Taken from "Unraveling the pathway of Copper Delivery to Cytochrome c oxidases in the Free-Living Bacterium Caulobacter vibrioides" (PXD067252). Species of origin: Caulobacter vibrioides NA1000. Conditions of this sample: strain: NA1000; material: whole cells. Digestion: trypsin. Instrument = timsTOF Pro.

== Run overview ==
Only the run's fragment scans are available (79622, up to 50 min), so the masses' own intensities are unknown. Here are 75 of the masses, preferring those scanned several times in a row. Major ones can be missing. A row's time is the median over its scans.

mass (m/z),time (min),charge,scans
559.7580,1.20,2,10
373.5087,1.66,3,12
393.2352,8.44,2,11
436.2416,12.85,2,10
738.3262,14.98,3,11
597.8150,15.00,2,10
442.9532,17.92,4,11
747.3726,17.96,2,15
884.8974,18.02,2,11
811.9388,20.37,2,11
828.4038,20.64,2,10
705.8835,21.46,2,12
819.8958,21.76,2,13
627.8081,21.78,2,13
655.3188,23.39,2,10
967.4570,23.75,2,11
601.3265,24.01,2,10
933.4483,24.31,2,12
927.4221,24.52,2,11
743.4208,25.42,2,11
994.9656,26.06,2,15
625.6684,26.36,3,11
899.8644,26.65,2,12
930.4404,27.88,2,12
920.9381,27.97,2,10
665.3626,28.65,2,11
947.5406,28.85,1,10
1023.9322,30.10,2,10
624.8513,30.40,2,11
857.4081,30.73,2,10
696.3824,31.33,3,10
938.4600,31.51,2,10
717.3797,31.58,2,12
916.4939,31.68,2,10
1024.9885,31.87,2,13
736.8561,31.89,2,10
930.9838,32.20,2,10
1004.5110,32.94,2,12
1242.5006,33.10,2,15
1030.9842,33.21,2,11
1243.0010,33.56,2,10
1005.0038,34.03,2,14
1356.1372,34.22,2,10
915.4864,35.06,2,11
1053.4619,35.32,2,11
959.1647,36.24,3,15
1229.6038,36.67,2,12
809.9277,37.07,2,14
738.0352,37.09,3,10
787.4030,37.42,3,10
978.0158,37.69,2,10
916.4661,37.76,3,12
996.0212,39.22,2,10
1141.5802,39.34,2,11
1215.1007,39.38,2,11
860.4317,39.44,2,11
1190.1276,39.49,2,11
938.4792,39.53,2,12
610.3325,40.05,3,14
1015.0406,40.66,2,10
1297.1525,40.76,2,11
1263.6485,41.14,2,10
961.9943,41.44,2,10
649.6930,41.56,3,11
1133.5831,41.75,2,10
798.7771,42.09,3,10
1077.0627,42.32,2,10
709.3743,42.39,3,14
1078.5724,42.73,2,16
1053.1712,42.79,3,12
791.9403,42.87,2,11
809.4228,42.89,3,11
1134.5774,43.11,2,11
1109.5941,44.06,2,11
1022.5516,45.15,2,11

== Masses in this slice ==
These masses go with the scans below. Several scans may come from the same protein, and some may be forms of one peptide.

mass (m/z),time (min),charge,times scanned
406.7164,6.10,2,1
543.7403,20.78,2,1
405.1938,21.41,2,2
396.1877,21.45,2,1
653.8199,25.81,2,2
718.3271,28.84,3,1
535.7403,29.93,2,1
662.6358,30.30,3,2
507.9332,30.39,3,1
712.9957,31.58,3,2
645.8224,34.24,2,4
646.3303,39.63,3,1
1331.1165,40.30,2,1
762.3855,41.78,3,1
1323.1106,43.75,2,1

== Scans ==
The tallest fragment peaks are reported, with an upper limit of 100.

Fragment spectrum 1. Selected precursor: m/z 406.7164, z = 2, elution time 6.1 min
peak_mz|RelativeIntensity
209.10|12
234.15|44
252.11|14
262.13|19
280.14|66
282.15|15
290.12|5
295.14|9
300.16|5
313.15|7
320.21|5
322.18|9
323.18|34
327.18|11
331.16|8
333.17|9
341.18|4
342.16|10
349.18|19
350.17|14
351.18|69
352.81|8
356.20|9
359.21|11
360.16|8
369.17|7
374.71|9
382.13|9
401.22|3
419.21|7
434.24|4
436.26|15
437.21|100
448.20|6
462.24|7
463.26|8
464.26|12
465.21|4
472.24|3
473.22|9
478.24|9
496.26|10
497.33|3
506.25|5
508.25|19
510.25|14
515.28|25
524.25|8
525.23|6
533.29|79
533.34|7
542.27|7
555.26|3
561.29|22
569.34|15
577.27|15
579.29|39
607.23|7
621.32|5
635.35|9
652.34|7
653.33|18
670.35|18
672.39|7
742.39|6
Sequences that fit:
#1 AAHALDSK - 99%
Fragment matches:
- 437.21: int(HALD)
- 533.29: y5
- 351.18: b4
- 280.14: b3
- 234.15: y2
- 579.29: b6
- 323.18: a4
- 515.28: y5-18
- 262.13: b3-18
- 653.33: y6-17
- 670.35: y6
- 436.26: a5
- 209.10: int(AH)
- 464.26: b5
- 333.17: b4-18
- 331.16: y3-18
- 652.34: y6-18
- 300.16: int(ALD)

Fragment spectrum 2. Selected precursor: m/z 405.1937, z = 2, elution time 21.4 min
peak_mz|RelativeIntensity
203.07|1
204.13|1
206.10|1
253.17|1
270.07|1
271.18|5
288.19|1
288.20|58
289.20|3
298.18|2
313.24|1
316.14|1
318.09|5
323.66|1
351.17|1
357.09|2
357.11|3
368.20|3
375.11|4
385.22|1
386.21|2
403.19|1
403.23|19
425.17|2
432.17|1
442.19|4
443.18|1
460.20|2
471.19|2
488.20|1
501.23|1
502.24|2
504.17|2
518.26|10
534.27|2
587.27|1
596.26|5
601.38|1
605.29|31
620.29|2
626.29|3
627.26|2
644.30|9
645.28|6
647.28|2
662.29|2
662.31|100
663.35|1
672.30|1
Sequences that fit:
#1 FGSDDLR - 99%
Fragment matches:
- 662.31: y6
- 288.20: y2
- 605.29: y5
- 403.23: y3
- 518.26: y4
- 644.30: y6-18
- 645.28: y6-17
- 271.18: y2-17
- 318.09: int(SDD)
- 375.11: int(GSDD)
- 504.17: b5-18
- 386.21: y3-17
- 501.23: y4-17
- 385.22: y3-18
- 203.07: int(SD)

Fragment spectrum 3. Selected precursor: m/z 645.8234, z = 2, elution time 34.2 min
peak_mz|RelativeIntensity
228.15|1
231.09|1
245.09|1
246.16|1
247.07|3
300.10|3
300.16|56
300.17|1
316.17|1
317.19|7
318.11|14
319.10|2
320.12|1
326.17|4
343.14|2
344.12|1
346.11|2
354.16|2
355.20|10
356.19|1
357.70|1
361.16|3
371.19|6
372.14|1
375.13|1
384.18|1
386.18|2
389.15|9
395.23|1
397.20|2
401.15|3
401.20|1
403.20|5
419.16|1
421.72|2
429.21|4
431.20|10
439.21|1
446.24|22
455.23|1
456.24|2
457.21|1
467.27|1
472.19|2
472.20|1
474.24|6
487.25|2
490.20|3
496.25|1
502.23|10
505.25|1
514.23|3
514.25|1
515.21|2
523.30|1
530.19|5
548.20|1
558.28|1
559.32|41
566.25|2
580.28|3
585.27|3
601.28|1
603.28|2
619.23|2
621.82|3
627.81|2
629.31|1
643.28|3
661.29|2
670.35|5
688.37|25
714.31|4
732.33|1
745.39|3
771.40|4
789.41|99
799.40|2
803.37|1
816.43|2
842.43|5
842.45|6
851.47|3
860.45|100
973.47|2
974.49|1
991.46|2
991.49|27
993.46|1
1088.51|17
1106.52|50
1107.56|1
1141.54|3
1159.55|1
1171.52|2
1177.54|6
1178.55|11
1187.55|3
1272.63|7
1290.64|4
Sequences that fit:
#1 LADMATELEAAR - 99%
Fragment matches:
- 860.45: y8
- 789.41: y7
- 300.16: b3
- 1106.52: y10
- 559.32: y5
- 991.49: y9
- 688.37: y6
- 446.24: y4
- 1088.51: y10-18
- 318.11: int(ADM)
- 502.23: b5
- 431.20: b4
- 389.15: int(ADMA)
- 317.19: y3
- 1177.54: y11
- 474.24: a5
- 403.20: a4
- 842.43: y8-18
- 670.35: y6-18
- 429.21: y4-17
- 1290.64: prec
- 714.31: b7-18
- 771.40: y7-18
- 585.27: b6-18
- 247.07: int(DM)
- 580.28: y11-18^2
- 603.28: b6
- 973.47: y9-18
- 487.25: y9-18^2
- 421.72: y8-18^2
- 300.17: y3-17
- 732.33: b7
- 1159.55: y11-18
- 246.16: y2
- 419.16: int(DMAT)
- 496.25: y9^2

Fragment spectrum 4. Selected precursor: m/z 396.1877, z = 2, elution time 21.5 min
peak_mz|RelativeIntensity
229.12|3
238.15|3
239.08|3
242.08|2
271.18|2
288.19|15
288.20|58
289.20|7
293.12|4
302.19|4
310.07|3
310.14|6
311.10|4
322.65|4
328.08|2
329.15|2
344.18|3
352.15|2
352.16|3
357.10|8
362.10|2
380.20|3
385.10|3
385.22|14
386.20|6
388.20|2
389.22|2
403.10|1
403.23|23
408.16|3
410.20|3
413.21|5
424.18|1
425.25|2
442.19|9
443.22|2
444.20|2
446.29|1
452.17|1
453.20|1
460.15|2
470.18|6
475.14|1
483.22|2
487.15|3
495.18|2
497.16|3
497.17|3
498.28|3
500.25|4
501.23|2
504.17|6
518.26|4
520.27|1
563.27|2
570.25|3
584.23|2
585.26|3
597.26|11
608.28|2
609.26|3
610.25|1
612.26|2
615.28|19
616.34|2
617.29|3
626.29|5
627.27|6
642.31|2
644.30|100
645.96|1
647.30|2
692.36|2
Relative to scan 2, this peptide measures about 18.01 Da lighter. Recurring here: scan 2's y2, y3 and y4. Shifted by that mass: scan 2's y6 to 644.30.
Sequences that fit:
#1 FGS[-18.0106]DDLR - 55%
#2 FGSD[-18.0106]DLR - 30%
The peaks do not settle the modification site.
Fragment matches for the first candidate:
- 644.30: y6
- 288.20: y2
- 403.23: y3
- 385.22: y3-18
- 357.10: int(GS[-18.0106]DD)
- 386.20: y3-17
- 627.27: y6-17
- 504.17: b5
- 626.29: y6-18
- 518.26: y4
- 500.25: y4-18
- 322.65: y6^2
- 570.25: y5-17
- 229.12: int(DL)
- 242.08: int(GS[-18.0106]D)
- 271.18: y2-17
- 501.23: y4-17

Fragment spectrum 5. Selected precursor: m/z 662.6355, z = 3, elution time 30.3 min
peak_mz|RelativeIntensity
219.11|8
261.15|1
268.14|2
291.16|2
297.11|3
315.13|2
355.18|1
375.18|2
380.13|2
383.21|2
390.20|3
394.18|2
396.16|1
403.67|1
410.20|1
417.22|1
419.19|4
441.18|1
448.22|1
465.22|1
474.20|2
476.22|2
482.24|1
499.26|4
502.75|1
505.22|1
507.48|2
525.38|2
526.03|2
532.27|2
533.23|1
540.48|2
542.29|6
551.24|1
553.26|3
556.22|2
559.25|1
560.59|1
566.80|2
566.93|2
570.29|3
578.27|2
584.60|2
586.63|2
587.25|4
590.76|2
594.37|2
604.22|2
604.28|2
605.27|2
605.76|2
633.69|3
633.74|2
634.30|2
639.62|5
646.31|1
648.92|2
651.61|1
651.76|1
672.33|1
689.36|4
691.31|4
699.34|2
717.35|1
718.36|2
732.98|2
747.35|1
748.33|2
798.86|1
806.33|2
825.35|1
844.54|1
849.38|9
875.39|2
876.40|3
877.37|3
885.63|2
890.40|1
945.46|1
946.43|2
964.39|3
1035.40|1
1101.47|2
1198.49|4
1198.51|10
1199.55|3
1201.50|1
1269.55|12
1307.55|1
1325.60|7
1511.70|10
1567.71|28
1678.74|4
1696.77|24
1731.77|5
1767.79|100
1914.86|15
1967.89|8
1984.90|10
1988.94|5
Sequences that fit:
#1 AFAEGQLAPHSADWDENK - 99%
Fragment matches:
- 1767.79: y16
- 1567.71: y14
- 1696.77: y15
- 1914.86: y17
- 1269.55: y11
- 1198.51: y10
- 219.11: b2
- 419.19: b4
- 691.31: y5
- 587.25: b6-17
- 689.36: a7
- 1678.74: y15-18
- 390.20: y3
- 877.37: y7
- 964.39: y8
- 315.13: int(EGQ)
- 1101.47: y9
- 699.34: b7-18
- 806.33: y6
- 590.76: y10-18^2
- 476.22: b5
- 875.39: y16-18^2
- 604.28: b6
- 403.67: y6^2
- 502.75: b10-18^2
- 505.22: y4
- 261.15: y2
- 717.35: b7
- 551.24: y9^2
- 448.22: a5
- 798.86: b15^2

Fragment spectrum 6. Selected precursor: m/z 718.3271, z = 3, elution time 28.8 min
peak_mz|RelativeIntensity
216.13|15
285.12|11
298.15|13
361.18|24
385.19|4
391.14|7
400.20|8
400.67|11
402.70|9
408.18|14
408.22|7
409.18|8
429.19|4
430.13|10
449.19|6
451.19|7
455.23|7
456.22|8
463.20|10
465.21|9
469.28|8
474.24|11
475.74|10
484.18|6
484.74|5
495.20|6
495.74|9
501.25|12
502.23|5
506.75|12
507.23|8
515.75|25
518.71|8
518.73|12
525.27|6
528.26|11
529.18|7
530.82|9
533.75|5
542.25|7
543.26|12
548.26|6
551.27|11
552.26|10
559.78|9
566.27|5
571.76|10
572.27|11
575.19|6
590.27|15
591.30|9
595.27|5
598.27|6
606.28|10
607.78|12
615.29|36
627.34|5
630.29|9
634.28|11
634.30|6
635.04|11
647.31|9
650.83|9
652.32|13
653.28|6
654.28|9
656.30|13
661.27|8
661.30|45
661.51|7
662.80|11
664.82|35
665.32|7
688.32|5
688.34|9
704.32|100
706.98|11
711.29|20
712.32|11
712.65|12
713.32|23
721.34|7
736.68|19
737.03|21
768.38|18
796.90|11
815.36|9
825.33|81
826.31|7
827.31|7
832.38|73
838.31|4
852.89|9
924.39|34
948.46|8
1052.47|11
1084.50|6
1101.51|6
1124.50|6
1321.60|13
Sequences that fit:
#1 KM[+15.9949]GWNAQPTAQVNFDNC[+57.0215]R - 98%
Fragment matches:
- 704.32: b6
- 825.33: y6
- 832.38: b7
- 661.30: y11^2
- 615.29: b11^2
- 664.82: b12^2
- 924.39: y7
- 515.75: b9^2
- 713.32: b13-17^2
- 711.29: y5
- 768.38: b7-64
- 408.18: b7-17^2
- 656.30: b12-17^2
- 1321.60: y11
- 712.65: prec-17^3
- 506.75: b9-18^2
- 1052.47: y8
- 712.32: prec-18^3
- 551.27: b10^2
- 606.28: b11-18^2
- 815.36: b7-17
- 852.89: b15^2
- 465.21: b8^2
- 507.23: b9-17^2
- 456.22: b8-18^2
- 542.25: b10-18^2
- 391.14: int(M[+15.9949]GW)
- 1084.50: b10-17
- 1101.51: b10
- 449.19: y3

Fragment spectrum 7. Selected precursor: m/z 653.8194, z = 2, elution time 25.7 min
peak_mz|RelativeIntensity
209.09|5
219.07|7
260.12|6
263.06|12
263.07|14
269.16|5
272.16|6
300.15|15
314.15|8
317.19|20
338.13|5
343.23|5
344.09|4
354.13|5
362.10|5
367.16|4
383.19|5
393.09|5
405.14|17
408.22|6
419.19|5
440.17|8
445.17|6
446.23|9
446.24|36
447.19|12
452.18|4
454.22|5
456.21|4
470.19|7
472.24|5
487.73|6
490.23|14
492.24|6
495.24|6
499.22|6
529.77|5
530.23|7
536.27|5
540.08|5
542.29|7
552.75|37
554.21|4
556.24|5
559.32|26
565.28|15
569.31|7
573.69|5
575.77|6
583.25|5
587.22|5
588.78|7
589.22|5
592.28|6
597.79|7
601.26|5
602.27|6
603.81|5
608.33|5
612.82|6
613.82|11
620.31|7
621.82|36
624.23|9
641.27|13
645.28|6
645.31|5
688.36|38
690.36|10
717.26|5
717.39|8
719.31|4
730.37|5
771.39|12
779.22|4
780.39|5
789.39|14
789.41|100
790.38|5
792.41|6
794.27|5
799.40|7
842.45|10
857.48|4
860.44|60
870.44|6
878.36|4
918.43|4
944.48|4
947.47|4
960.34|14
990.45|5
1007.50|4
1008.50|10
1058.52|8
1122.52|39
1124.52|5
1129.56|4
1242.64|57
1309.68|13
Against scan 3, this peptide measures about 15.99 Da heavier. Shared peaks include scan 3's b3, y3, y4, y5, y6, y7 and y8. Moved by the same mass: scan 3's b4 to 447.19, y9 to 1007.50, y10 to 1122.52.
Sequences that fit:
#1 LADM[+15.9949]ATELEAAR - 99%
Fragment matches:
- 789.41: y7
- 860.44: y8
- 1122.52: y10
- 688.36: y6
- 552.75: y10-18^2
- 621.82: prec-64^2
- 446.24: y4
- 559.32: y5
- 317.19: y3
- 405.14: int(ADM[+15.9949]A)
- 300.15: b3
- 447.19: b4
- 771.39: y7-18
- 842.45: y8-18
- 542.29: y5-17
- 495.24: y9-18^2
- 272.16: a3
- 419.19: a4
- 645.31: prec-17^2
- 601.26: b6-18
- 990.45: b9
- 1007.50: y9

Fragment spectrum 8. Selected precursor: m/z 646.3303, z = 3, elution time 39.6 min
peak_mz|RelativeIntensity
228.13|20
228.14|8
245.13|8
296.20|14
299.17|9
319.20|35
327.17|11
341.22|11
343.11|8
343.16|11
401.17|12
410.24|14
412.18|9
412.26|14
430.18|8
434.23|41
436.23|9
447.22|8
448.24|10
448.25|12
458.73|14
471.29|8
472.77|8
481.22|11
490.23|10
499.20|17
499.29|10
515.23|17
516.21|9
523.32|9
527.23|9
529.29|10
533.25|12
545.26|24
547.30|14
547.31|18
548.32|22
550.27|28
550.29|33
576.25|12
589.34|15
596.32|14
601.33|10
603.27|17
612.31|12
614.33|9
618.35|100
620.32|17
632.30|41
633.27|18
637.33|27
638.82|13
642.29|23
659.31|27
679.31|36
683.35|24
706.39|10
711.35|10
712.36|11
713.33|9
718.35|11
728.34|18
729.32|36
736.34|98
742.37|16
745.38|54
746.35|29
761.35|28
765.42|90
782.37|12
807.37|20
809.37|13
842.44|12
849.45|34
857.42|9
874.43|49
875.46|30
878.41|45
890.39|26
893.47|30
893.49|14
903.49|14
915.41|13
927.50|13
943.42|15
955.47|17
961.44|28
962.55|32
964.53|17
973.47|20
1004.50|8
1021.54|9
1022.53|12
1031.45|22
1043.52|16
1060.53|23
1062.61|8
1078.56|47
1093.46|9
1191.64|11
Sequences that fit:
#1 LNIASC[+57.0215]SLGGAQFALDTAK - 99%
Fragment matches:
- 618.35: y6
- 765.42: y7
- 1078.56: y11
- 434.23: y4
- 729.32: b7-17
- 319.20: y3
- 893.47: y8
- 875.46: y8-18
- 746.35: b7
- 659.31: b6
- 642.29: b6-17
- 1060.53: y11-18
- 973.47: b10
- 728.34: b7-18
- 547.31: y5
- 955.47: b10-18
- 964.53: y9
- 412.26: b4
- 596.32: y12^2
- 1022.53: y10+i
- 341.22: b3
- 1191.64: y12
- 711.35: y14-17^2
- 601.33: y6-17
- 499.29: b5
- 529.29: y5-18
- 1021.54: y10
- 299.17: int(NIA)
- 1004.50: y10-17
- 447.22: int(FALD)
- 228.14: b2

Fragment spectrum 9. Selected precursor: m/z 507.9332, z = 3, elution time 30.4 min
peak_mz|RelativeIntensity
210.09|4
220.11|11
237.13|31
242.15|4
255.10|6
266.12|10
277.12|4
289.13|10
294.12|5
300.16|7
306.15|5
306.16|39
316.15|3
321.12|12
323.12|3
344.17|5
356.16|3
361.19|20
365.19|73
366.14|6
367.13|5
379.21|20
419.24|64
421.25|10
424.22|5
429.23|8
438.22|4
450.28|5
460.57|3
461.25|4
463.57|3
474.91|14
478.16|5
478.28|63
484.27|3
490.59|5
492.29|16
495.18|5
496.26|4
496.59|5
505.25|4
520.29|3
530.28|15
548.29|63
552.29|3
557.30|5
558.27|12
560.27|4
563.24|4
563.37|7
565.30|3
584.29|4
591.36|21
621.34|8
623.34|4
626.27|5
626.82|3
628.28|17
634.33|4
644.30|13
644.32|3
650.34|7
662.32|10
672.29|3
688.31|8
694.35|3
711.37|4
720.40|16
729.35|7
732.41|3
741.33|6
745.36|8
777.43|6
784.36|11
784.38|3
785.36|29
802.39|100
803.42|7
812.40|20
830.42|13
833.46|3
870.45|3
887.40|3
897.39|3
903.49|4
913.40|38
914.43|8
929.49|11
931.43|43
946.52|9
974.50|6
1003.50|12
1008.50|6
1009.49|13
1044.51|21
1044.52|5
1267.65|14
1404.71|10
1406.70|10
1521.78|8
Sequences that fit:
#1 VHQILEGT[-18.0106]NEIMR - 90%
Fragment matches:
- 802.39: y7
- 365.19: b3
- 419.24: y3
- 478.28: b4
- 548.29: y4
- 931.43: y8
- 306.16: y2
- 237.13: b2
- 785.36: y7-17
- 591.36: b5
- 379.21: int(HQI)
- 720.40: b6
- 492.29: int(HQIL)
- 530.28: y4-18
- 474.91: y12^3
- 1267.65: y11-18
- 1404.71: y12-18
- 289.13: y2-17
- 946.52: a9
- 429.23: y11^3
- 1521.78: prec
- 745.36: y6
- 563.37: a5
- 777.43: b7
- 974.50: b9
- 1044.52: y9
- 450.28: a4
- 634.33: y11-18^2
- 461.25: b4-17
- 644.32: y5-18
- 484.27: int(QILE)
- 784.38: y7-18

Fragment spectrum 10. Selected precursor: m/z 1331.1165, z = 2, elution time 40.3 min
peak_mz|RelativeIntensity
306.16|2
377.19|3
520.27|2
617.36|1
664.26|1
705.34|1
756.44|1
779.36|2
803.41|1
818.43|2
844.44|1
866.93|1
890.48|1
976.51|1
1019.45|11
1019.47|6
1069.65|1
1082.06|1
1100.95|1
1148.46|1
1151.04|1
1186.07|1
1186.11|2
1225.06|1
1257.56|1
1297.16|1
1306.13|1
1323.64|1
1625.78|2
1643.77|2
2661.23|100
Sequences that fit:
#1 LTTM[+15.9949]ELIASYC[+57.0215]LTEPGSGSDAAAMR - 90%
Fragment matches:
- 1019.45: y11
- 377.19: y3
- 818.43: b7
- 306.16: y2
- 705.34: b6

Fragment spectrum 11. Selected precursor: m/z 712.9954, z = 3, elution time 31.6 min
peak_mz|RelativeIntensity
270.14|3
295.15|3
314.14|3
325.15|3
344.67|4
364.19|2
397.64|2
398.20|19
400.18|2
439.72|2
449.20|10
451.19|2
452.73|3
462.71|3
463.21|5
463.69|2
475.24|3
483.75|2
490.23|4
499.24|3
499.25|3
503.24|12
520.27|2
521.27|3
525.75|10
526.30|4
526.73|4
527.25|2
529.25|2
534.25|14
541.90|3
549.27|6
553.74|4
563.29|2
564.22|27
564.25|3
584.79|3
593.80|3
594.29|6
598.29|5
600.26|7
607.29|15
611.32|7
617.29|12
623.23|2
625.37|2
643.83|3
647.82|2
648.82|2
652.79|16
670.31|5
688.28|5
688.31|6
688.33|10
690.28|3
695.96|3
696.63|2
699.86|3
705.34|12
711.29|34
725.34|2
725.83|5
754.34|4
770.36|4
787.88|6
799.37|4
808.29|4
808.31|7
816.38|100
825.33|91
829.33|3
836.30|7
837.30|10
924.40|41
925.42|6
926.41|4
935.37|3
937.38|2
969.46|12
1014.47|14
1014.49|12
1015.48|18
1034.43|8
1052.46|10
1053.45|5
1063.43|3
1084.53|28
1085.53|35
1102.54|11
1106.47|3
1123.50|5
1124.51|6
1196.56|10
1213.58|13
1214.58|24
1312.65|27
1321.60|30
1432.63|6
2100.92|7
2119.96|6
Relative to scan 6, this peptide measures about 16.00 Da lighter. Shared peaks include scan 6's y3, y5, y6, y7, y8 and y11. Moved by the same mass, divided by the ion's charge: scan 6's b6 to 688.33, b7 to 816.38, b10 to 1085.53, b11^2 to 607.29.
Sequences that fit:
#1 KMGWNAQPTAQVNFDNC[+57.0215]R - 99%
Fragment matches:
- 816.38: b7
- 825.33: y6
- 924.40: y7
- 1085.53: b10
- 711.29: y5
- 1321.60: y11
- 1312.65: b12
- 564.22: y4
- 398.20: int(AQPT)
- 652.79: y11-17^2
- 607.29: b11^2
- 534.25: b10-18^2
- 1213.58: b11
- 705.34: b13-17^2
- 1014.49: b9
- 617.29: b5
- 503.24: b4
- 688.33: b6
- 449.20: y3
- 1196.56: b11-17
- 1052.46: y8
- 1034.43: y8-18
- 808.31: y6-17
- 600.26: b5-17
- 611.32: int(PTAQVN)
- 1124.51: y9+i
- 1432.63: y12-17
- 598.29: b11-18^2
- 1123.50: y9
- 670.31: b6-18
- 526.73: y8^2
- 553.74: y9-17^2
- 344.67: b6^2
- 1106.47: y9-17
- 462.71: y7^2
- 499.24: b9-17^2
- 314.14: int(NAQ)
- 647.82: b12-18^2
- 725.34: y12^2
- 400.18: b7-17^2

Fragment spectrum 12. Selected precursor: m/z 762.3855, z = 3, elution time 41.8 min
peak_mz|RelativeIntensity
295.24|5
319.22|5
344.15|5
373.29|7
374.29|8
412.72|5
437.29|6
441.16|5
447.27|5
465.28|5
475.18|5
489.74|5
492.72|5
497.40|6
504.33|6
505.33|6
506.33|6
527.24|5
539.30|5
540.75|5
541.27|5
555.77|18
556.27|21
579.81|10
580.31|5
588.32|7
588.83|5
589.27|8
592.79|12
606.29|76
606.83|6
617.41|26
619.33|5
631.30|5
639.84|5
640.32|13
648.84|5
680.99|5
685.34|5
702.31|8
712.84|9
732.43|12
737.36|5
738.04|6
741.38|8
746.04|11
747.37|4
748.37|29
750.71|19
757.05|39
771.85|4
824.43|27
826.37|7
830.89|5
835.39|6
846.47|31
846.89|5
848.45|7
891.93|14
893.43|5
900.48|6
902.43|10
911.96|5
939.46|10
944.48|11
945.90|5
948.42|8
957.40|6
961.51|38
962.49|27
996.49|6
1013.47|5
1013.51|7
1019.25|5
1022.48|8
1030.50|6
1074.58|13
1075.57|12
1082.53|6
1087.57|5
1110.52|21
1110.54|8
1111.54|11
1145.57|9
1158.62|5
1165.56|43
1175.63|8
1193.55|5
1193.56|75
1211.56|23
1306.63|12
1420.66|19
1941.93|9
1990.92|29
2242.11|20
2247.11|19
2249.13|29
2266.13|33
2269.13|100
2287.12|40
Sequences that fit:
#1 DFQALQFKLADM[+15.9949]ATELEAAR at M+1 - 35%
Fragment matches:
- 748.37: b13^2
- 1074.58: b9-17
- 1306.63: y12
- 712.84: b12^2
- 685.34: b6-18
- 1193.55: y11
- 911.96: y16^2

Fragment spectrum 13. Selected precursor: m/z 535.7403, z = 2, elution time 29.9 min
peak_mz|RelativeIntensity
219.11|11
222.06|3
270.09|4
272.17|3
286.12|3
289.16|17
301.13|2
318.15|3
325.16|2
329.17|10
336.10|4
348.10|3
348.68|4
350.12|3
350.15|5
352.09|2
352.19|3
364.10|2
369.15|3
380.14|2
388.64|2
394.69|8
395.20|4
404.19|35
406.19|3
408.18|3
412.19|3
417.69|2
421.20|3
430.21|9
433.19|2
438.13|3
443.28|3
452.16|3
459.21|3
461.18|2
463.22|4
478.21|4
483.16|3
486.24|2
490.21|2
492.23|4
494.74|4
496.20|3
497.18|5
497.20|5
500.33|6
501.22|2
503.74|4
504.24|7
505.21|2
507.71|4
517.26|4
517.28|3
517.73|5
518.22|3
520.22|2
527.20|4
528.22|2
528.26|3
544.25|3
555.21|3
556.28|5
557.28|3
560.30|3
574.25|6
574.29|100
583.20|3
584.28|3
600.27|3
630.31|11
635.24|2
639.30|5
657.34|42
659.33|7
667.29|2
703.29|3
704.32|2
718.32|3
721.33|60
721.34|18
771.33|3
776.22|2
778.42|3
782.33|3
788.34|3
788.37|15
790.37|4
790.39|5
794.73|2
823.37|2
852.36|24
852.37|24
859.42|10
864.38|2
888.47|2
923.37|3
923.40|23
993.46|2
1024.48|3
Sequences that fit:
#1 FAMM[+15.9949]GLDGGR - 99%
Fragment matches:
- 574.29: y6
- 721.33: y7
- 657.34: y7-64
- 404.19: y4
- 852.37: y8
- 923.40: y9
- 289.16: y3
- 788.37: y8-64
- 219.11: b2
- 639.30: a6
- 350.15: b3
- 556.28: y6-18
- 497.20: b4
- 336.10: int(MM[+15.9949]G)
- 517.28: y5
- 557.28: y6-17
- 718.32: b7-64
- 782.33: b7
- 318.15: int(M[+15.9949]GL)
- 433.19: b4-64
- 417.69: y8-18^2
- 667.29: b6
- 490.21: b5-64

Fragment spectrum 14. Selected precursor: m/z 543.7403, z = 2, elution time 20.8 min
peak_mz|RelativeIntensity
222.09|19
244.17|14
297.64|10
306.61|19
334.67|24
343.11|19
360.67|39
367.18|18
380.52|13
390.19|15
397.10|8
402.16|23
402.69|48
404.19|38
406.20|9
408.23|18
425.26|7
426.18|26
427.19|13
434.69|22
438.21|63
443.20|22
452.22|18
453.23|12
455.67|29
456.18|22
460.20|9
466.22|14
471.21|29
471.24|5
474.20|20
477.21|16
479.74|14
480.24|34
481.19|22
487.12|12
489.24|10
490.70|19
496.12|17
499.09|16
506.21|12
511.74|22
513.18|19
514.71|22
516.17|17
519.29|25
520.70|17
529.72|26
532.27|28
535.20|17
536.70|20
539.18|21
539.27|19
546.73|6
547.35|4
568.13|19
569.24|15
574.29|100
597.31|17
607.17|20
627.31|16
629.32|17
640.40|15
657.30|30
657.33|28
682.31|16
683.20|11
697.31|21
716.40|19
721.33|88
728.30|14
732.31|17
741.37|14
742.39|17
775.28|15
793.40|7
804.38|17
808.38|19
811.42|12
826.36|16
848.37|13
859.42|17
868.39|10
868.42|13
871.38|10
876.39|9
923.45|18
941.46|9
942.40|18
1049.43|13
Against scan 13, this peptide measures about 16.00 Da heavier. Recurring here: that scan's y4, y6 and y7.
Sequences that fit:
#1 FAM[+15.9949]M[+15.9949]GLDGGR - 90%
Fragment matches:
- 574.29: y6
- 721.33: y7
- 404.19: y4
- 657.33: y7-64
- 426.18: y8-17^2
- 511.74: prec-64^2
- 513.18: b4
- 848.37: b9-64

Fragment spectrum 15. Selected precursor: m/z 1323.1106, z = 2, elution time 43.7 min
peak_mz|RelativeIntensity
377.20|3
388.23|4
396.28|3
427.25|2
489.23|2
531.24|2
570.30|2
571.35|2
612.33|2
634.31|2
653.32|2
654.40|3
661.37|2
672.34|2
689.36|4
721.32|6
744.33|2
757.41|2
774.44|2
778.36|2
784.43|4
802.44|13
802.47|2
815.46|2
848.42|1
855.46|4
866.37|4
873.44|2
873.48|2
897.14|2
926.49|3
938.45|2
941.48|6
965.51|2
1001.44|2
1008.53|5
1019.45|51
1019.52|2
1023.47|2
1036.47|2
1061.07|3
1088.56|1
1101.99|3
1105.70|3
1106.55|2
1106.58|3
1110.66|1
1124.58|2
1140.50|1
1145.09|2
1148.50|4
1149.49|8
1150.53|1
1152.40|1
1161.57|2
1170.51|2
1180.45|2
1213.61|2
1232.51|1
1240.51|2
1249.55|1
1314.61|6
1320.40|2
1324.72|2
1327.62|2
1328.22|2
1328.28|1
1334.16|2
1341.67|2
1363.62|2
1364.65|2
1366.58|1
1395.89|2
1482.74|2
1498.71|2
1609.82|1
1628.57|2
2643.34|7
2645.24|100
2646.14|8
Sequences that fit:
#1 LTTMELIASYC[+57.0215]LTEPGSGSDAAAMR - 90%
Fragment matches:
- 2645.24: prec
- 1019.45: y11
- 802.44: b7
- 1314.61: prec-17^2
- 721.32: y7
- 1148.50: y12
- 689.36: b6
- 855.46: b8-18
- 784.43: b7-18
- 377.20: y3
- 634.31: y6
- 873.48: b8
- 774.44: a7
- 778.36: y8
- 1001.44: y11-18
- 1249.55: y13
- 1232.51: y13-17

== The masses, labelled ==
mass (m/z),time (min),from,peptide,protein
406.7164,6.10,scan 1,AAHALDSK,"Acyl-CoA dehydrogenase, short-chain specific (A0A0H3C6G8)"
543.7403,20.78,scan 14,FAM[+15.9949]M[+15.9949]GLDGGR,"Acyl-CoA dehydrogenase, short-chain specific (A0A0H3C6G8)"
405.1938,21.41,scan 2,FGSDDLR,"Acyl-CoA dehydrogenase, short-chain specific (A0A0H3C6G8)"
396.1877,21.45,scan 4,FGS[-18.0106]DDLR (site uncertain),"Acyl-CoA dehydrogenase, short-chain specific (A0A0H3C6G8)"
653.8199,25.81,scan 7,LADM[+15.9949]ATELEAAR,"Acyl-CoA dehydrogenase, short-chain specific (A0A0H3C6G8)"
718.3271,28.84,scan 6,KM[+15.9949]GWNAQPTAQVNFDNC[+57.0215]R,"Acyl-CoA dehydrogenase, short-chain specific (A0A0H3C6G8)"
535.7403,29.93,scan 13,FAMM[+15.9949]GLDGGR,"Acyl-CoA dehydrogenase, short-chain specific (A0A0H3C6G8)"
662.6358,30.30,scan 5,AFAEGQLAPHSADWDENK,"Acyl-CoA dehydrogenase, short-chain specific (A0A0H3C6G8)"
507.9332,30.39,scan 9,VHQILEGT[-18.0106]NEIMR,"Acyl-CoA dehydrogenase, short-chain specific (A0A0H3C6G8)"
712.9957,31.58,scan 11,KMGWNAQPTAQVNFDNC[+57.0215]R,"Acyl-CoA dehydrogenase, short-chain specific (A0A0H3C6G8)"
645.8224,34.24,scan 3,LADMATELEAAR,"Acyl-CoA dehydrogenase, short-chain specific (A0A0H3C6G8)"
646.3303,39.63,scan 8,LNIASC[+57.0215]SLGGAQFALDTAK,"Acyl-CoA dehydrogenase, short-chain specific (A0A0H3C6G8)"
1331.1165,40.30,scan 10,LTTM[+15.9949]ELIASYC[+57.0215]LTEPGSGSDAAAMR,"Acyl-CoA dehydrogenase, short-chain specific (A0A0H3C6G8)"
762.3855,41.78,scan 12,DFQALQFKLADM[+15.9949]ATELEAAR at M+1 (only a guess),"Acyl-CoA dehydrogenase, short-chain specific (A0A0H3C6G8), if the peptide is right"
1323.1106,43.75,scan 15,LTTMELIASYC[+57.0215]LTEPGSGSDAAAMR,"Acyl-CoA dehydrogenase, short-chain specific (A0A0H3C6G8)"

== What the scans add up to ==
- Scans 1, 2, 3, 4, 5, 6, 7, 8, 9, 10, 11, 13, 14 and 15: 9 peptides of Acyl-CoA dehydrogenase, short-chain specific (CCNA_01412, A0A0H3C6G8). These scans cover residues 20-37, 102-108, 115-139, 201-218, 234-262, 285-296, 302-309 and 359-371 of its 381 residues. Scan 12 may belong here too.